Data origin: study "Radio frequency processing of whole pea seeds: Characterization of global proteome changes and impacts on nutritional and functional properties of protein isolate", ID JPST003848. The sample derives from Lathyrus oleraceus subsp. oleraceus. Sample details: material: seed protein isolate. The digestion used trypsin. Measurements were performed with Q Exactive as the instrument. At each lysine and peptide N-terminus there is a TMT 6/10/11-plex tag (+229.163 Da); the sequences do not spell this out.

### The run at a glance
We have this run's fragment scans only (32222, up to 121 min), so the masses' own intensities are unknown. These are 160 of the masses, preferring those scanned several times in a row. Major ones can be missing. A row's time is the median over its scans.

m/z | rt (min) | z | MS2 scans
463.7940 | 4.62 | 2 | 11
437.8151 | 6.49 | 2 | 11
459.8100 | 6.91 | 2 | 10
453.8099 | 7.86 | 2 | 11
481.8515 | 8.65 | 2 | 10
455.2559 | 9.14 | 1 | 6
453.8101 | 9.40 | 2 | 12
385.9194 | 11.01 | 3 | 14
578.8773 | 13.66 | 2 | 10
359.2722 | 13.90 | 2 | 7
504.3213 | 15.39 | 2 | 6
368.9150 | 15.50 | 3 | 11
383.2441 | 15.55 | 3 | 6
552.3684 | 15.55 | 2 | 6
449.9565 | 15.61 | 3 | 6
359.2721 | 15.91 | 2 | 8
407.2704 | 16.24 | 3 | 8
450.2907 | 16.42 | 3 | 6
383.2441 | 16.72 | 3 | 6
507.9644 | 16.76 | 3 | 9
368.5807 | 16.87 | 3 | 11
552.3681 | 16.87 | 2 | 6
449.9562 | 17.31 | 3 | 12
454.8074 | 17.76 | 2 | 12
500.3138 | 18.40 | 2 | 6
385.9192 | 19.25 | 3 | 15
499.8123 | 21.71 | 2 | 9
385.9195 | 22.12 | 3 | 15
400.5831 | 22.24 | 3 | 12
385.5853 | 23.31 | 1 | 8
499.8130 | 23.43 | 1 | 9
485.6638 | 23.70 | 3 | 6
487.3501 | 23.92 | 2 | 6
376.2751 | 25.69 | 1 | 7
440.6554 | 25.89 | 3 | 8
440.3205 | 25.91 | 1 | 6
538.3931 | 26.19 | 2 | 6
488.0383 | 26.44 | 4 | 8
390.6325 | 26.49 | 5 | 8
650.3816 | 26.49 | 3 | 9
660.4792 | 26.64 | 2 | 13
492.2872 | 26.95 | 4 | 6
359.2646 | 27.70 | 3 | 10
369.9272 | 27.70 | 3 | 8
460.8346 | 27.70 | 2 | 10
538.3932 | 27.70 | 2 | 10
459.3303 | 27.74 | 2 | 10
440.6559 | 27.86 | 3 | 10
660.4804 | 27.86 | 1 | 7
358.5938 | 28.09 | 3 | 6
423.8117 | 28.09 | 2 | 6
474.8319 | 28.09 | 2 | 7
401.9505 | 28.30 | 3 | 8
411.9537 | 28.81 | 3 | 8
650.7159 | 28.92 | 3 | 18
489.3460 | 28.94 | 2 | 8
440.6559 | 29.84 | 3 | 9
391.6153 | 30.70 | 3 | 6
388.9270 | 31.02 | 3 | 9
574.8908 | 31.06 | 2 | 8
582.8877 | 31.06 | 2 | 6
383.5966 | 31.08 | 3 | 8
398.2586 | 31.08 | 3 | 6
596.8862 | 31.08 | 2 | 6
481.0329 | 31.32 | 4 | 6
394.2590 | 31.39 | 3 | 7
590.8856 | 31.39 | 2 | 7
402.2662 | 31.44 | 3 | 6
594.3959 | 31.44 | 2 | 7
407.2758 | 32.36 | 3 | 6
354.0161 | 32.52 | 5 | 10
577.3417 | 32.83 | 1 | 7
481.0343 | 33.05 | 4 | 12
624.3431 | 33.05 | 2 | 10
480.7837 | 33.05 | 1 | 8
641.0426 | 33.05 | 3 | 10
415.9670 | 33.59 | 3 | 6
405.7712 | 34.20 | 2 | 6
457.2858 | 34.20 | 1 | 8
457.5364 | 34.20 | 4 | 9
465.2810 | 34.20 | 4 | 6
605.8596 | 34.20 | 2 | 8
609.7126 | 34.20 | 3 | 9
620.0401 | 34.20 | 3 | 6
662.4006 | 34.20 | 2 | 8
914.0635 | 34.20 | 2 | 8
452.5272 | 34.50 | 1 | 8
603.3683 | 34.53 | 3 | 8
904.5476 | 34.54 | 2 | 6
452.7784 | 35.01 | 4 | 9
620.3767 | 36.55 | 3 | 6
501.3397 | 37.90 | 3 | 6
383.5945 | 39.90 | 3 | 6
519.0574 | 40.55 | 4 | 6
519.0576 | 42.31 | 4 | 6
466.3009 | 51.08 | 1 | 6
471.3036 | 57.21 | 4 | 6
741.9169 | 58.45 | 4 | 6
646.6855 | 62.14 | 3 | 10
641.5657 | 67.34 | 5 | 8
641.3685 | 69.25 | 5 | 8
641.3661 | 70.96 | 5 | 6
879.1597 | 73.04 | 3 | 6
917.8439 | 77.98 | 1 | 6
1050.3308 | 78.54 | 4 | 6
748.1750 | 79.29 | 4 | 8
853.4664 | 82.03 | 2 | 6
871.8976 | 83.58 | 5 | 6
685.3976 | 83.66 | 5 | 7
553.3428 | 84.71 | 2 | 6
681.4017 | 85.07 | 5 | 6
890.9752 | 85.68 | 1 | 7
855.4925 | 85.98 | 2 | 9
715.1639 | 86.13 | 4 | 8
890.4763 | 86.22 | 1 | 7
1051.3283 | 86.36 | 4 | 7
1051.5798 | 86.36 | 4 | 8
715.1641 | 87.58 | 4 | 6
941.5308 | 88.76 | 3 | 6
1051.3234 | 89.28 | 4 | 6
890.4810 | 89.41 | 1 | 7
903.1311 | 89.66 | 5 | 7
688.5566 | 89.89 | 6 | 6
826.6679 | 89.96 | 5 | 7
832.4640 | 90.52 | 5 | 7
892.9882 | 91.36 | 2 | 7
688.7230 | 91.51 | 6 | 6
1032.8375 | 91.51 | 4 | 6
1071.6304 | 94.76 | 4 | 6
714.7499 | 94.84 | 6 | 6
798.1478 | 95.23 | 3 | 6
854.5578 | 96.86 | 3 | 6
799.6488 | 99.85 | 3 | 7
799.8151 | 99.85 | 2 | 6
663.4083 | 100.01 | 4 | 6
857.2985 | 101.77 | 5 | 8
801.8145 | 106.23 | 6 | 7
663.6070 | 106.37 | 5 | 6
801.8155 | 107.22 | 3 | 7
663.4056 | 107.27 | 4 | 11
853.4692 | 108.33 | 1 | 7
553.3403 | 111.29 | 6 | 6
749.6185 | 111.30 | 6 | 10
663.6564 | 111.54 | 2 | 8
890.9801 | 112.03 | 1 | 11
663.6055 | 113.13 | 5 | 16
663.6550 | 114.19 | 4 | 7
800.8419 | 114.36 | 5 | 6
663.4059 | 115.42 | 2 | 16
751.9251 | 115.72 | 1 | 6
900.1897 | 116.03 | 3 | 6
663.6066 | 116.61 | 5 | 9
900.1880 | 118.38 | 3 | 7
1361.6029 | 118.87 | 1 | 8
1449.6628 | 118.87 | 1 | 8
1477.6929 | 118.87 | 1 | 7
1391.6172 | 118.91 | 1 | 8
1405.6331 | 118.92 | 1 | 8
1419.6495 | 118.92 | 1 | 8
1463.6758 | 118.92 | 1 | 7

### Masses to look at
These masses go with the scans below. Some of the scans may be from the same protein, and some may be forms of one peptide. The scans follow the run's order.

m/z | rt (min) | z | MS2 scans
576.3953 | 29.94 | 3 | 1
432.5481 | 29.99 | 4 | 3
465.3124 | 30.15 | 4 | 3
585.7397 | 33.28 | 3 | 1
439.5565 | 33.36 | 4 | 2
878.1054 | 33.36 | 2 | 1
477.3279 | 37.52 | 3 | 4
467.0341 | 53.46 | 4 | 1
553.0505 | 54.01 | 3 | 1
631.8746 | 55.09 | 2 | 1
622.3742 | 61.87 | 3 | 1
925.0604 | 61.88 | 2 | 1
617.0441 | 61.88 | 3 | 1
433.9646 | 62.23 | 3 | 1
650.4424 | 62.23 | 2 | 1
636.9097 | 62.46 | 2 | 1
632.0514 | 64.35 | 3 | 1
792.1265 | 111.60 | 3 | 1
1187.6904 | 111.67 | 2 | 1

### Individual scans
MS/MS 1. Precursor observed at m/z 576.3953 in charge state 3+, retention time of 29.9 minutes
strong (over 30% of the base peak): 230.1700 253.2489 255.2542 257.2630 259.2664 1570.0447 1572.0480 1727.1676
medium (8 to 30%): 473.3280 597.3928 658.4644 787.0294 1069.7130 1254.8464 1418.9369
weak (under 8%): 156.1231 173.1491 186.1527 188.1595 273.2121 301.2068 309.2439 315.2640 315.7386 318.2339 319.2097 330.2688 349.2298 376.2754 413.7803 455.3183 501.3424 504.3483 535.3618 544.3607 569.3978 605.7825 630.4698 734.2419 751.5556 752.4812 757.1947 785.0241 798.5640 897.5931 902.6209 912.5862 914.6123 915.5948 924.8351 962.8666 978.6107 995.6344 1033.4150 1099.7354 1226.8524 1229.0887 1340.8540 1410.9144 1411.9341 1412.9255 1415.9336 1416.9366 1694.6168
Matched peaks:
m/z 376.2754: y1
m/z 473.3280: y2
m/z 1069.7130: y6
m/z 535.3618: y6++
m/z 301.2068: b1
m/z 658.4644: b2
m/z 413.7803: b4++
m/z 897.5931: b5
m/z 1254.8464: b6
m/z 455.3183: y2-H2O
m/z 273.2121: a1
m/z 630.4698: a2
m/z 1226.8524: a6
m/z 1727.1676: precursor
m/z 230.1700: whole tag
Rank 1: AKPAAKPK [very likely, 90%]

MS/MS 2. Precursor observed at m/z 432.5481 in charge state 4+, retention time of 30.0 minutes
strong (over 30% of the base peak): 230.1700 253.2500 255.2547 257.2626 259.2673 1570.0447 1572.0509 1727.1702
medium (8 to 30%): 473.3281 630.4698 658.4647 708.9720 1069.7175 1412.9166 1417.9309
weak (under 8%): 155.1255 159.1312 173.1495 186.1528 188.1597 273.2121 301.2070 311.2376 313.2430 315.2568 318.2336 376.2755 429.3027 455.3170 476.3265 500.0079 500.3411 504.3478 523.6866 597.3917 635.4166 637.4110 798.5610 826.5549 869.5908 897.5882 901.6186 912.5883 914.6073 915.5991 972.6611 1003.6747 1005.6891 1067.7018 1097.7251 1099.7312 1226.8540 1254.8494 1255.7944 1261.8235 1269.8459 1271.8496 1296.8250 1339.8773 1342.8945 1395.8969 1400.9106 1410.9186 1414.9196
The same neutral mass as scan 1, in a different charge state and at about the same time. Recurring here: scan 1's b1, b2, b5, b6, y1, y2 and y6.
Matched peaks:
m/z 376.2755: y1
m/z 473.3281: y2
m/z 901.6186: y4
m/z 972.6611: y5
m/z 1069.7175: y6
m/z 476.3265: y7+++
m/z 301.2070: b1
m/z 658.4647: b2
m/z 826.5549: b4
m/z 897.5882: b5
m/z 1254.8494: b6
m/z 455.3170: y2-H2O
m/z 273.2121: a1
m/z 630.4698: a2
m/z 798.5610: a4
m/z 869.5908: a5
m/z 1226.8540: a6
m/z 1727.1702: precursor
m/z 230.1700: whole tag
Rank 1: AKPAAKPK [very likely, 90%]

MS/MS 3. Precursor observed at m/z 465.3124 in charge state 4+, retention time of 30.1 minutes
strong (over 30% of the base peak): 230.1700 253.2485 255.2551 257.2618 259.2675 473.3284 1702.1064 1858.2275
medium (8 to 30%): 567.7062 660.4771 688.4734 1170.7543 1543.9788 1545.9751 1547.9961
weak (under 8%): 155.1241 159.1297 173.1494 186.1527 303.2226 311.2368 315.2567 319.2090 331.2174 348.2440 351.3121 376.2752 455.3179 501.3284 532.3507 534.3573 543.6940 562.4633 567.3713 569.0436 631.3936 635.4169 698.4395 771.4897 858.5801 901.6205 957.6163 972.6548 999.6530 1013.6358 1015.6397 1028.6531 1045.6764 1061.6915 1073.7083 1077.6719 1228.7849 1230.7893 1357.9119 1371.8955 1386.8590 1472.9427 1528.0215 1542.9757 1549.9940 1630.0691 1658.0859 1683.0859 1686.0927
Matched peaks:
m/z 376.2752: y1
m/z 473.3284: y2
m/z 901.6205: y4
m/z 972.6548: y5
m/z 1073.7083: y6
m/z 1170.7543: y7
m/z 1528.0215: y8
m/z 331.2174: b1
m/z 688.4734: b2
m/z 957.6163: b5
m/z 1028.6531: b6
m/z 455.3179: y2-H2O
m/z 303.2226: a1
m/z 660.4771: a2
m/z 1858.2275: precursor
m/z 230.1700: whole tag
Rank 1: TKPTAAKPK [near certain, 99%]

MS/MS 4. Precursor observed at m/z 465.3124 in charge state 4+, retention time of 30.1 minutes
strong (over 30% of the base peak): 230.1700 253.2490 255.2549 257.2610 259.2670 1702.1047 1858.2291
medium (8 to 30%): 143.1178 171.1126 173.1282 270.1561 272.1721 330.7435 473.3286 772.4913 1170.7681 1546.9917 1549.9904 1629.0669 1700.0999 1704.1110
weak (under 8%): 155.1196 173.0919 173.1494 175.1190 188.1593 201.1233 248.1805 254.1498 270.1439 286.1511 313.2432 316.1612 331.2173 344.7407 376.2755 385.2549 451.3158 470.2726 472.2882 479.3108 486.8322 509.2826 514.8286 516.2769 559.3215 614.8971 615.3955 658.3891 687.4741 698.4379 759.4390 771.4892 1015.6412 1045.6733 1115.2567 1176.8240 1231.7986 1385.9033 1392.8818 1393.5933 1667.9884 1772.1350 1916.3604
Same precursor as scan 3 and at about the same time. The peaks in common include scan 3's b1, y1, y2 and y7.
Matched peaks:
m/z 376.2755: y1
m/z 473.3286: y2
m/z 451.3158: y4++
m/z 486.8322: y5++
m/z 1170.7681: y7
m/z 331.2173: b1
m/z 344.7407: b2++
m/z 479.3108: b5++
m/z 514.8286: b6++
m/z 1385.9033: b7
m/z 1858.2291: precursor
m/z 230.1700: whole tag
Rank 1: TKPTAAKPK [very likely, 90%]

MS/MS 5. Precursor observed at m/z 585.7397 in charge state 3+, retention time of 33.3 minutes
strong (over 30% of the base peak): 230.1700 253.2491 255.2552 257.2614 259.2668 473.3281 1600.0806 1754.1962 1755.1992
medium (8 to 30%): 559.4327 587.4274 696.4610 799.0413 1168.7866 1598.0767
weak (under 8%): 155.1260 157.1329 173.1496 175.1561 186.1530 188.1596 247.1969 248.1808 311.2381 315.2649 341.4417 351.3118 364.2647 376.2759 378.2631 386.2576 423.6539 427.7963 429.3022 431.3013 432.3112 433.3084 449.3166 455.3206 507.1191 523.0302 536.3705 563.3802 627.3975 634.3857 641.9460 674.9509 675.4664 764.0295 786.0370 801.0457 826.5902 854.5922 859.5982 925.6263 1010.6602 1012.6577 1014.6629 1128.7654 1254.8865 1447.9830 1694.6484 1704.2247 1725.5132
Matched peaks:
m/z 376.2759: y1
m/z 473.3281: y2
m/z 536.3705: y6++
m/z 1168.7866: y7
m/z 587.4274: b1
m/z 378.2631: b3++
m/z 854.5922: b4
m/z 427.7963: b4++
m/z 925.6263: b5
m/z 641.9460: b6++
m/z 455.3206: y2-H2O
m/z 559.4327: a1
m/z 826.5902: a4
m/z 1755.1992: precursor
m/z 230.1700: whole tag
Rank 1: KPAVAKPK [near certain, 99%]

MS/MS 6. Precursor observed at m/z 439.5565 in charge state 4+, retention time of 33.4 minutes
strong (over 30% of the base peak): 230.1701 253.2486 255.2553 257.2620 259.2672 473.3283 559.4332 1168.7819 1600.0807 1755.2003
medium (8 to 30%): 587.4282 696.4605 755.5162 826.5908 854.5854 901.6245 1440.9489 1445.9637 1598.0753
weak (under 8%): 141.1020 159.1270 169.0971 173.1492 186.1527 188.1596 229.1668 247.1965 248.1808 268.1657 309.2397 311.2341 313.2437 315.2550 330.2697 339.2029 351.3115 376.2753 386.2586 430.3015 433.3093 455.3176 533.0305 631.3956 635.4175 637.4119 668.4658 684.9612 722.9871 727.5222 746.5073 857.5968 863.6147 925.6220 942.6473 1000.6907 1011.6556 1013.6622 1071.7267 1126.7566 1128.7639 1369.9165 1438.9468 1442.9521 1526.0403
The same neutral mass as scan 5, in a different charge state and at about the same time. Recurring here: that scan's b1, b4, b5, y1, y2 and y7.
Matched peaks:
m/z 376.2753: y1
m/z 473.3283: y2
m/z 901.6245: y4
m/z 1000.6907: y5
m/z 1071.7267: y6
m/z 1168.7819: y7
m/z 587.4282: b1
m/z 755.5162: b3
m/z 854.5854: b4
m/z 925.6220: b5
m/z 455.3176: y2-H2O
m/z 559.4332: a1
m/z 727.5222: a3
m/z 826.5908: a4
m/z 1755.2003: precursor
m/z 268.1657: internal PAV
m/z 339.2029: internal PAVA
m/z 696.4605: internal PAVAK
m/z 230.1701: whole tag
Rank 1: KPAVAKPK [near certain, 99%]

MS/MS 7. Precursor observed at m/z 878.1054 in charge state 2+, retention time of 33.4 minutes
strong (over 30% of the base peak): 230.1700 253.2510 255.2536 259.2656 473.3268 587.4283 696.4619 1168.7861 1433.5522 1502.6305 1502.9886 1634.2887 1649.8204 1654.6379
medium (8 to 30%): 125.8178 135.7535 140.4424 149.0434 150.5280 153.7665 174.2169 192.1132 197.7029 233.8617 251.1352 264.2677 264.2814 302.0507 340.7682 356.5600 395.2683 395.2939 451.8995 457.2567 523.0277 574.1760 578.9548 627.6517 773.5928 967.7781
The same neutral mass as scan 6, at another charge and at about the same time. Recurring here: scan 6's b1, y2 and y7.
Matched peaks:
m/z 473.3268: y2
m/z 1168.7861: y7
m/z 587.4283: b1
m/z 230.1700: whole tag
Rank 1: KPAVAKPK [very likely, 85%]; none of these [long shot, 15%]

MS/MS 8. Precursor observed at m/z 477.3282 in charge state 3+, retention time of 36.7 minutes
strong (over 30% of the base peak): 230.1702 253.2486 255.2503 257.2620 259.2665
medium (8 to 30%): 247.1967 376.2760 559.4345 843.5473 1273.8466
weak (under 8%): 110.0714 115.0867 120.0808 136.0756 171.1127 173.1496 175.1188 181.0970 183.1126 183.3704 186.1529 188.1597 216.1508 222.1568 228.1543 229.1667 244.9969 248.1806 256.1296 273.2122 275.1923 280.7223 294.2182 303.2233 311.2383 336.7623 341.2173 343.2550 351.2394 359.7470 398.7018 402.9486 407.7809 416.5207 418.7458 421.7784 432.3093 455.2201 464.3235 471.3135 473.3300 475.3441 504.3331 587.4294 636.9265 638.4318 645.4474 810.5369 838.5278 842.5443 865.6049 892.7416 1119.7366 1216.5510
Matched peaks:
m/z 376.2760: y1
m/z 475.3441: y2
m/z 645.4474: y4
m/z 843.5473: y6
m/z 587.4294: b1
m/z 294.2182: b1++
m/z 842.5443: b4
m/z 421.7784: b4++
m/z 559.4345: a1
m/z 230.1702: whole tag
Rank 1: KPTGIVK [likely, 75%]; none of these [long shot, 25%]

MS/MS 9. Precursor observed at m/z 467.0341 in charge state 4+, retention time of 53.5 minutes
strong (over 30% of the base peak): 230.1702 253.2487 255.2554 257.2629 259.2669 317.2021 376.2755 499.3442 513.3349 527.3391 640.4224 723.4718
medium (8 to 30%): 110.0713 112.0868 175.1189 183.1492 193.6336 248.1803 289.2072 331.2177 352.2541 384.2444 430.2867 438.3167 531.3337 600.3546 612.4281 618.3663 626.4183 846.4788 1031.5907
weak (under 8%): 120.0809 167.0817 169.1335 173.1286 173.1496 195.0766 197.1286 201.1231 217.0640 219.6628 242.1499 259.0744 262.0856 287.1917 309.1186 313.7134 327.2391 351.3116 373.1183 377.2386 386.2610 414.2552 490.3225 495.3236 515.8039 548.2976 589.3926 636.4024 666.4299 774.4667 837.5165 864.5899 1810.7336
Matched peaks:
m/z 376.2755: y1
m/z 513.3349: y2
m/z 626.4183: y3
m/z 313.7134: y3++
m/z 723.4718: y4
m/z 837.5165: y5
m/z 317.2021: b1
m/z 414.2552: b2
m/z 527.3391: b3
m/z 640.4224: b4
m/z 495.3236: y2-H2O
m/z 548.2976: y7-NH3++
m/z 289.2072: a1
m/z 386.2610: a2
m/z 499.3442: a3
m/z 612.4281: a4
m/z 242.1499: internal LQ
m/z 262.0856: internal M[+15.9949]N
m/z 110.0713: imm. H
m/z 230.1702: whole tag
Rank 1: SPLLLQM[+15.9949]NPIHK [near certain, 99%]

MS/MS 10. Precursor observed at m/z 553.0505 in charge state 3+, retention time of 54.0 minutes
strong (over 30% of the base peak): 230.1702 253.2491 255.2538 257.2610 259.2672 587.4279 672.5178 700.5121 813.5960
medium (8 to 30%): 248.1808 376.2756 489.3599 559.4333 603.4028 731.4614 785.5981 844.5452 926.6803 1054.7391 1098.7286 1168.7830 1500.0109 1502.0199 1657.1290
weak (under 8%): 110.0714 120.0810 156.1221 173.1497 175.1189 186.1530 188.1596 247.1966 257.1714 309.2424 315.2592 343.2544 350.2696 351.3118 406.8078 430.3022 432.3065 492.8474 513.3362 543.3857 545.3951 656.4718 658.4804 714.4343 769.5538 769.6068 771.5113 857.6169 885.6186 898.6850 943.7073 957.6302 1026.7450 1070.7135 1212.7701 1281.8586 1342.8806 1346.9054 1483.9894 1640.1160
Matched peaks:
m/z 376.2756: y1
m/z 489.3599: y2
m/z 603.4028: y3
m/z 731.4614: y4
m/z 844.5452: y5
m/z 957.6302: y6
m/z 1070.7135: y7
m/z 587.4279: b1
m/z 700.5121: b2
m/z 813.5960: b3
m/z 926.6803: b4
m/z 1054.7391: b5
m/z 1168.7830: b6
m/z 1281.8586: b7
m/z 714.4343: y4-NH3
m/z 559.4333: a1
m/z 672.5178: a2
m/z 785.5981: a3
m/z 898.6850: a4
m/z 1026.7450: a5
m/z 1657.1290: precursor
m/z 230.1702: whole tag
Rank 1: KLLLQNLK [near certain, 99%]

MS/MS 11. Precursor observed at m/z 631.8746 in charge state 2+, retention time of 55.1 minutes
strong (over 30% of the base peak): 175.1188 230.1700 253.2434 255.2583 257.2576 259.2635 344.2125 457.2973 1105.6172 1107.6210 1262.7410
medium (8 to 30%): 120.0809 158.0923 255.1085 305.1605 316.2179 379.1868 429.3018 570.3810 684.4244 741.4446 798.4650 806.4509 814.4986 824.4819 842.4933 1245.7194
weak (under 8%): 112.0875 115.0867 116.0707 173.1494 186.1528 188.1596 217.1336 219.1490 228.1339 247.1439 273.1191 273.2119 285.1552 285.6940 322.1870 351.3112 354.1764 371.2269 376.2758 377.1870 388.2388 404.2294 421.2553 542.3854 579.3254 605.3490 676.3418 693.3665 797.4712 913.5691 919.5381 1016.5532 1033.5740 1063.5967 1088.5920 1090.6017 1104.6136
Matched peaks:
m/z 175.1188: y1
m/z 322.1870: y2
m/z 421.2553: y3
m/z 579.3254: y5
m/z 693.3665: y6
m/z 806.4509: y7
m/z 919.5381: y8
m/z 344.2125: b1
m/z 457.2973: b2
m/z 570.3810: b3
m/z 684.4244: b4
m/z 741.4446: b5
m/z 842.4933: b6
m/z 158.0923: y1-NH3
m/z 305.1605: y2-NH3
m/z 404.2294: y3-NH3
m/z 676.3418: y6-NH3
m/z 824.4819: b6-H2O
m/z 316.2179: a1
m/z 429.3018: a2
m/z 542.3854: a3
m/z 814.4986: a6
m/z 1262.7410: precursor
m/z 255.1085: internal NGT-H2O
m/z 273.1191: internal NGT
m/z 285.1552: internal LNG
m/z 112.0875: imm. R-NH3
m/z 120.0809: imm. F
m/z 230.1700: whole tag
Rank 1: NILNGTVFR [near certain, 99%]

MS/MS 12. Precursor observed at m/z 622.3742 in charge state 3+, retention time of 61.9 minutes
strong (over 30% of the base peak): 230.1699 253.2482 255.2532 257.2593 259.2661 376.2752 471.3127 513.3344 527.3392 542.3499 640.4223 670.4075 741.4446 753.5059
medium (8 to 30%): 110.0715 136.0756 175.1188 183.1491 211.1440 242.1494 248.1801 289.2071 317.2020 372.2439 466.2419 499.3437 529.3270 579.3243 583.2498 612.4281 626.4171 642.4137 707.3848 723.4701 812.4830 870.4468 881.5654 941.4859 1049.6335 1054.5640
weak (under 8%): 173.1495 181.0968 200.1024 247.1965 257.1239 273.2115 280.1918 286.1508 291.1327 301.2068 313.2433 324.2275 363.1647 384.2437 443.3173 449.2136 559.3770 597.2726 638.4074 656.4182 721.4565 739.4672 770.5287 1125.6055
The same neutral mass as scan 9, at another charge, but 8 min later. Recurring here: scan 9's b1, b3, b4, y1, y2, y3 and y4.
Matched peaks:
m/z 376.2752: y1
m/z 513.3344: y2
m/z 626.4171: y3
m/z 723.4701: y4
m/z 317.2020: b1
m/z 527.3392: b3
m/z 640.4223: b4
m/z 753.5059: b5
m/z 881.5654: b6
m/z 289.2071: a1
m/z 499.3437: a3
m/z 612.4281: a4
m/z 324.2275: internal PLL
m/z 110.0715: imm. H
m/z 230.1699: whole tag
Rank 1: SPLLLQM[+15.9949]NPIHK [near certain, 99%]
Likely also present: AAVAQAALAYQLYQR (3+), giving y1 175.1188, b2 372.2439, y3 466.2419, b3 471.3127, b4 542.3499, y4 579.3243, b5 670.4075, y5 707.3848, b6 741.4446, b7 812.4830, y6 870.4468, y7 941.4859, y8 1054.5640, y9 1125.6055

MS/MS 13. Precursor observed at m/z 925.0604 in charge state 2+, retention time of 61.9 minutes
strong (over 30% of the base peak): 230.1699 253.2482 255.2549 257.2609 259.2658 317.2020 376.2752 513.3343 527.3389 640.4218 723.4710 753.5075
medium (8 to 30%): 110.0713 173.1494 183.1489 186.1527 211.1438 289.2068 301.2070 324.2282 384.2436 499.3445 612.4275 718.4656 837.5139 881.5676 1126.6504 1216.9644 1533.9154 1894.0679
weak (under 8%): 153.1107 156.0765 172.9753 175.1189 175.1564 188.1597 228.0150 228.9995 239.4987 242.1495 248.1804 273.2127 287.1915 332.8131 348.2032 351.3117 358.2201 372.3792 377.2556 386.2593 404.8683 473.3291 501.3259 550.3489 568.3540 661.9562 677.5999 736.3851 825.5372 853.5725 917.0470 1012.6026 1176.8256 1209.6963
Against scan 12, the neutral mass is about 15.99 Da lighter. Shared peaks include that scan's b1, b3, b4, b5, b6, y1, y2 and y4.
Matched peaks:
m/z 376.2752: y1
m/z 513.3343: y2
m/z 723.4710: y4
m/z 837.5139: y5
m/z 1209.6963: y8
m/z 317.2020: b1
m/z 527.3389: b3
m/z 640.4218: b4
m/z 753.5075: b5
m/z 881.5676: b6
m/z 1012.6026: b7
m/z 1126.6504: b8
m/z 289.2068: a1
m/z 386.2593: a2
m/z 499.3445: a3
m/z 612.4275: a4
m/z 853.5725: a6
m/z 183.1489: internal PL-CO
m/z 211.1438: internal PL
m/z 242.1495: internal LQ
m/z 324.2282: internal PLL
m/z 348.2032: internal PIH
m/z 110.0713: imm. H
m/z 230.1699: whole tag
Rank 1: SPLLLQMNPIHK [near certain, 99%]

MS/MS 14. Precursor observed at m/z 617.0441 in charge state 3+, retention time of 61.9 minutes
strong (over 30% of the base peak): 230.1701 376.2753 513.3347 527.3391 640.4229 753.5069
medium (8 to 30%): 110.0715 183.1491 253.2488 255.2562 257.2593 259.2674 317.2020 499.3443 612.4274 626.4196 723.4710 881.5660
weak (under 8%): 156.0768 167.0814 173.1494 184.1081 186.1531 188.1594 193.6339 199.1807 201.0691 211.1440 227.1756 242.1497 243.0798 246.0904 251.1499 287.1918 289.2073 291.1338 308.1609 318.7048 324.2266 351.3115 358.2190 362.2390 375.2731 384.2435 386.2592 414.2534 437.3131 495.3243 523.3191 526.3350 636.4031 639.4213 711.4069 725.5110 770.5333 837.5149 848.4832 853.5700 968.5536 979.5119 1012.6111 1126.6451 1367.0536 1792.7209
Same neutral mass as scan 13, in a different charge state and at about the same time. Recurring here: scan 13's b5, b6, b7, b8, y1, y2, y4 and y5.
Matched peaks:
m/z 376.2753: y1
m/z 513.3347: y2
m/z 626.4196: y3
m/z 723.4710: y4
m/z 362.2390: y4++
m/z 837.5149: y5
m/z 968.5536: y6
m/z 317.2020: b1
m/z 414.2534: b2
m/z 527.3391: b3
m/z 640.4229: b4
m/z 753.5069: b5
m/z 881.5660: b6
m/z 1012.6111: b7
m/z 1126.6451: b8
m/z 495.3243: y2-H2O
m/z 289.2073: a1
m/z 386.2592: a2
m/z 499.3443: a3
m/z 612.4274: a4
m/z 725.5110: a5
m/z 853.5700: a6
m/z 183.1491: internal PL-CO
m/z 199.1807: internal LL-CO
m/z 211.1440: internal PL
m/z 227.1756: internal LL
m/z 242.1497: internal LQ
m/z 246.0904: internal MN
m/z 251.1499: internal IH
m/z 324.2266: internal PLL
m/z 437.3131: internal PLLL
m/z 110.0715: imm. H
m/z 230.1701: whole tag
Rank 1: SPLLLQMNPIHK [near certain, 99%]

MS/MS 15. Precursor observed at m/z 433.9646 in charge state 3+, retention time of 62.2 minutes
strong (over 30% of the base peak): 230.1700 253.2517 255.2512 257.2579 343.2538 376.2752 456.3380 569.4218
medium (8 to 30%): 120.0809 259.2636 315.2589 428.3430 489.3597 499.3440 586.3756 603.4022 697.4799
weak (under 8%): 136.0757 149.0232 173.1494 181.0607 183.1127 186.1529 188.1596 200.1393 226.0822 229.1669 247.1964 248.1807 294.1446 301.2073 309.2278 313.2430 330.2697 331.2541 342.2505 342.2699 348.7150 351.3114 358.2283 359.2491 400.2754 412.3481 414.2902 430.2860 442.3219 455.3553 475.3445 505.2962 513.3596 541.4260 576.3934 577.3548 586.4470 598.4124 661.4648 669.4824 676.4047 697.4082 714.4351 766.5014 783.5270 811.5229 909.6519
Relative to scan 10, this peptide measures about 357.26 Da lighter. The peaks in common include that scan's y1, y2 and y3. Moved by the same mass: scan 10's b2 to 343.2538 (b1 here), b3 to 456.3380 (b2 here), b4 to 569.4218 (b3 here), b5 to 697.4799 (b4 here), b6 to 811.5229 (b5 here).
Matched peaks:
m/z 376.2752: y1
m/z 489.3597: y2
m/z 603.4022: y3
m/z 343.2538: b1
m/z 456.3380: b2
m/z 569.4218: b3
m/z 697.4799: b4
m/z 811.5229: b5
m/z 359.2491: y1-NH3
m/z 586.3756: y3-NH3
m/z 714.4351: y4-NH3
m/z 315.2589: a1
m/z 428.3430: a2
m/z 541.4260: a3
m/z 669.4824: a4
m/z 783.5270: a5
m/z 230.1700: whole tag
Rank 1: LLLQNLK [near certain, 98%]

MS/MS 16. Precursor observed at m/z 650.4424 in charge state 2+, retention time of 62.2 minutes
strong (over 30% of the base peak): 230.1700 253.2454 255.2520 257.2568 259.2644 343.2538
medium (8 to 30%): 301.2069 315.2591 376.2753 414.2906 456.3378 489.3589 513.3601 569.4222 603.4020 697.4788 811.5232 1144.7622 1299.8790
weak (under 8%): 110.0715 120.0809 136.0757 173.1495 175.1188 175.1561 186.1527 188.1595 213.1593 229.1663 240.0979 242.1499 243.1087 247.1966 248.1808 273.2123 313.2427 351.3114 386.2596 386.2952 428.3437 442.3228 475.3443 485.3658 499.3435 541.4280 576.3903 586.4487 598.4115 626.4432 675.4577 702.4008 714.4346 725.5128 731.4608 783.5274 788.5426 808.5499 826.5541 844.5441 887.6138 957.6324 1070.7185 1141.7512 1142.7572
Same neutral mass as scan 15, in a different charge state and at about the same time. Shared peaks include scan 15's b1, b2, b3, b4, b5, y1, y2 and y3.
Matched peaks:
m/z 376.2753: y1
m/z 489.3589: y2
m/z 603.4020: y3
m/z 731.4608: y4
m/z 844.5441: y5
m/z 957.6324: y6
m/z 343.2538: b1
m/z 456.3378: b2
m/z 569.4222: b3
m/z 697.4788: b4
m/z 811.5232: b5
m/z 714.4346: y4-NH3
m/z 315.2591: a1
m/z 428.3437: a2
m/z 541.4280: a3
m/z 783.5274: a5
m/z 1299.8790: precursor
m/z 230.1700: whole tag
Rank 1: LLLQNLK [near certain, 98%]

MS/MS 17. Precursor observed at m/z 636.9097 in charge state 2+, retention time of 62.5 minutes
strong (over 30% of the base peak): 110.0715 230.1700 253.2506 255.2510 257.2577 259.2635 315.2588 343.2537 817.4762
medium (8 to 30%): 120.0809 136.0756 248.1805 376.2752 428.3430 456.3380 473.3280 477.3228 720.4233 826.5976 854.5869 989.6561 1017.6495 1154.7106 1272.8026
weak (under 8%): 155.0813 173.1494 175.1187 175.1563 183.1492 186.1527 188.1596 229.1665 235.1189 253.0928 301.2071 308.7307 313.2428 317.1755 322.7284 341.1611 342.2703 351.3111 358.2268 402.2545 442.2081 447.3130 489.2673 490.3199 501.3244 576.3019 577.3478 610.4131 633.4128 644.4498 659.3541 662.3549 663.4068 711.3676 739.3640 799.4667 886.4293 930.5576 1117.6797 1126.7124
Matched peaks:
m/z 376.2752: y1
m/z 477.3228: y2
m/z 663.4068: y3
m/z 720.4233: y4
m/z 817.4762: y5
m/z 930.5576: y6
m/z 343.2537: b1
m/z 456.3380: b2
m/z 610.4131: b4
m/z 799.4667: y5-H2O
m/z 315.2588: a1
m/z 428.3430: a2
m/z 1272.8026: precursor
m/z 341.1611: internal PGW
m/z 442.2081: internal PGWT
m/z 230.1700: whole tag
Rank 1: LIPGWTK [near certain, 99%]

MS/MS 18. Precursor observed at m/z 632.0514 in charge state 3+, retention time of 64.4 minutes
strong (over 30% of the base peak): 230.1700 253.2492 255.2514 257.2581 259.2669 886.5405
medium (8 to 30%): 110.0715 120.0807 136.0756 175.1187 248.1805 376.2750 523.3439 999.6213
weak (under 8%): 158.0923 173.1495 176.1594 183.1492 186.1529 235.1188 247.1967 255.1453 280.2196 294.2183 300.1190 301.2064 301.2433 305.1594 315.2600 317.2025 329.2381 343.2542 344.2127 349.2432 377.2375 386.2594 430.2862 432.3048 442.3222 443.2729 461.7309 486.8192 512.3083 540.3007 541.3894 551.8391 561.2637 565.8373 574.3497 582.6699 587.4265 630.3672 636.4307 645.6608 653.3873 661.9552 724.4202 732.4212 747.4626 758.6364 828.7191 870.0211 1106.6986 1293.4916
Matched peaks:
m/z 376.2750: y1
m/z 523.3439: y2
m/z 636.4307: y3
m/z 587.4265: b1
m/z 294.2183: b1++
m/z 386.2594: b3++
m/z 886.5405: b4
m/z 999.6213: b5
m/z 565.8373: b6++
m/z 747.4626: y4-NH3
m/z 300.1190: internal PSD
m/z 120.0807: imm. F
m/z 230.1700: whole tag
Rank 1: KPSDLMQIFK [near certain, 99%]

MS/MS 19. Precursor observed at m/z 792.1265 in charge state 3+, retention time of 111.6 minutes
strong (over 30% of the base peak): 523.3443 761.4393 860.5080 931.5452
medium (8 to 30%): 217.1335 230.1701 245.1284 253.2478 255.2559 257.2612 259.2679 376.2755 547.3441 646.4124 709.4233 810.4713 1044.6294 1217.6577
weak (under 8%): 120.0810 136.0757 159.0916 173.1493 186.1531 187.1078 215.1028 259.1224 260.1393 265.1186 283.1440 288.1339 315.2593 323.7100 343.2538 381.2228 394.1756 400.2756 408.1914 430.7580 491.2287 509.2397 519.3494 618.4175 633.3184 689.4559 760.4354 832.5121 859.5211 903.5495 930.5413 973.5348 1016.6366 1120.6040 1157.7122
Matched peaks:
m/z 376.2755: y1
m/z 523.3443: y2
m/z 709.4233: y3
m/z 810.4713: y4
m/z 973.5348: y5
m/z 1120.6040: y6
m/z 1217.6577: y7
m/z 343.2538: b1
m/z 400.2756: b2
m/z 547.3441: b3
m/z 646.4124: b4
m/z 761.4393: b5
m/z 860.5080: b6
m/z 931.5452: b7
m/z 1044.6294: b8
m/z 1157.7122: b9
m/z 315.2593: a1
m/z 519.3494: a3
m/z 618.4175: a4
m/z 832.5121: a6
m/z 903.5495: a7
m/z 1016.6366: a8
m/z 187.1078: internal VD-CO
m/z 215.1028: internal VD
m/z 217.1335: internal PF-CO
m/z 245.1284: internal PF
m/z 260.1393: internal TW-CO
m/z 265.1186: internal YT
m/z 288.1339: internal TW
m/z 408.1914: internal PFY
m/z 509.2397: internal PFYT
m/z 120.0810: imm. F
m/z 136.0757: imm. Y
m/z 159.0916: imm. W
m/z 230.1701: whole tag
Rank 1: LGFVDVALIPFYTWFK [near certain, 99%]

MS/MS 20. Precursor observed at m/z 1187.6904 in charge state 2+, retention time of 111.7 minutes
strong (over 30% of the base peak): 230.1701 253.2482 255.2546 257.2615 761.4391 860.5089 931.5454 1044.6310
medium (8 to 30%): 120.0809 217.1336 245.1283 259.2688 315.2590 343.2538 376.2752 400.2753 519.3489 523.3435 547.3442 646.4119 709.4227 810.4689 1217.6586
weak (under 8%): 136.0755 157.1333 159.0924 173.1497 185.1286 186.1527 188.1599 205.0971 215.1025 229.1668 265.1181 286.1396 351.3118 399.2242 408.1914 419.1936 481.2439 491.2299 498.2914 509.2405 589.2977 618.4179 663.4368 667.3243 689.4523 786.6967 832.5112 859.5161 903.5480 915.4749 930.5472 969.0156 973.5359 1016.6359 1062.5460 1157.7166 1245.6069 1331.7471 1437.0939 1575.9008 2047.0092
Same neutral mass as scan 19, at another charge and at about the same time. Shared peaks include scan 19's b8, b9, y1, y2, y3, y4, y5 and y7.
Matched peaks:
m/z 376.2752: y1
m/z 523.3435: y2
m/z 709.4227: y3
m/z 810.4689: y4
m/z 973.5359: y5
m/z 1217.6586: y7
m/z 343.2538: b1
m/z 400.2753: b2
m/z 547.3442: b3
m/z 646.4119: b4
m/z 761.4391: b5
m/z 860.5089: b6
m/z 931.5454: b7
m/z 1044.6310: b8
m/z 1157.7166: b9
m/z 315.2590: a1
m/z 519.3489: a3
m/z 618.4179: a4
m/z 832.5112: a6
m/z 903.5480: a7
m/z 1016.6359: a8
m/z 157.1333: internal AL-CO
m/z 185.1286: internal AL
m/z 205.0971: internal GF
m/z 215.1025: internal VD
m/z 217.1336: internal PF-CO
m/z 245.1283: internal PF
m/z 265.1181: internal YT
m/z 286.1396: internal DVA
m/z 399.2242: internal DVAL
m/z 408.1914: internal PFY
m/z 419.1936: internal GFVD
m/z 509.2405: internal PFYT
m/z 120.0809: imm. F
m/z 136.0755: imm. Y
m/z 159.0924: imm. W
m/z 230.1701: whole tag
Rank 1: LGFVDVALIPFYTWFK [near certain, 99%]

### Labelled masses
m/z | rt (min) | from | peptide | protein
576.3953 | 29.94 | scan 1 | AKPAAKPK | Histone H1 (P08283)
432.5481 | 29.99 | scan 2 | AKPAAKPK | Histone H1 (P08283)
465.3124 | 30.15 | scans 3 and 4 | TKPTAAKPK | Histone H1 (P08283)
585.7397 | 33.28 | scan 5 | KPAVAKPK | Histone H1 (P08283)
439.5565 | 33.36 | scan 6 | KPAVAKPK | Histone H1 (P08283)
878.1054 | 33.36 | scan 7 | KPAVAKPK | Histone H1 (P08283)
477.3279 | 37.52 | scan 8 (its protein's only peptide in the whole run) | KPTGIVK (uncertain) | Major facilitator superfamily (MFS) profile domain-containing protein (A0A9D5ASF4), if the peptide is right (rests on one peptide)
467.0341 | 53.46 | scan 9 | SPLLLQM[+15.9949]NPIHK | Glutathione S-transferase (A0A9D4YMK6)
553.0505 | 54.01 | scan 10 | KLLLQNLK | Histone H1 (P08283)
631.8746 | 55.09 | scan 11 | NILNGTVFR | Isocitrate dehydrogenase [NADP] (A0A9D4YBP9)
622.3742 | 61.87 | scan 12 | SPLLLQM[+15.9949]NPIHK | Glutathione S-transferase (A0A9D4YMK6)
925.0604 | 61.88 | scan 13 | SPLLLQMNPIHK | Glutathione S-transferase (A0A9D4YMK6)
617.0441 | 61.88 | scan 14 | SPLLLQMNPIHK | Glutathione S-transferase (A0A9D4YMK6)
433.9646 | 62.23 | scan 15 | LLLQNLK | Histone H1 (P08283)
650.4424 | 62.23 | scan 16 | LLLQNLK | Histone H1 (P08283)
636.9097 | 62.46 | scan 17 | LIPGWTK | Isocitrate dehydrogenase [NADP] (A0A9D4YBP9)
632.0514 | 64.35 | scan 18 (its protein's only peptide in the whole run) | KPSDLMQIFK | Sorting nexin-1 (A0A9D4W5B3) (rests on one peptide)
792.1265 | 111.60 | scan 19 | LGFVDVALIPFYTWFK | Glutathione S-transferase (A0A9D4YMK6)
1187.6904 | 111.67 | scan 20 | LGFVDVALIPFYTWFK | Glutathione S-transferase (A0A9D4YMK6)

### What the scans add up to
- Scans 1, 2, 3, 4, 5, 6, 7, 10, 15 and 16: 5 peptides of Histone H1 (P08283). These scans cover residues 104-111, 134-141, 153-160 and 194-202 of its 265 residues.
- Scans 9, 12, 13, 14, 19 and 20: 2 peptides of Glutathione S-transferase (KIW84_010133, A0A9D4YMK6). These scans cover residues 41-52 and 150-165 of its 219 residues.
- Scans 11 and 17: 2 peptides of Isocitrate dehydrogenase [NADP] (KIW84_021451, A0A9D4YBP9). These scans cover residues 103-111 and 122-128 of its 412 residues.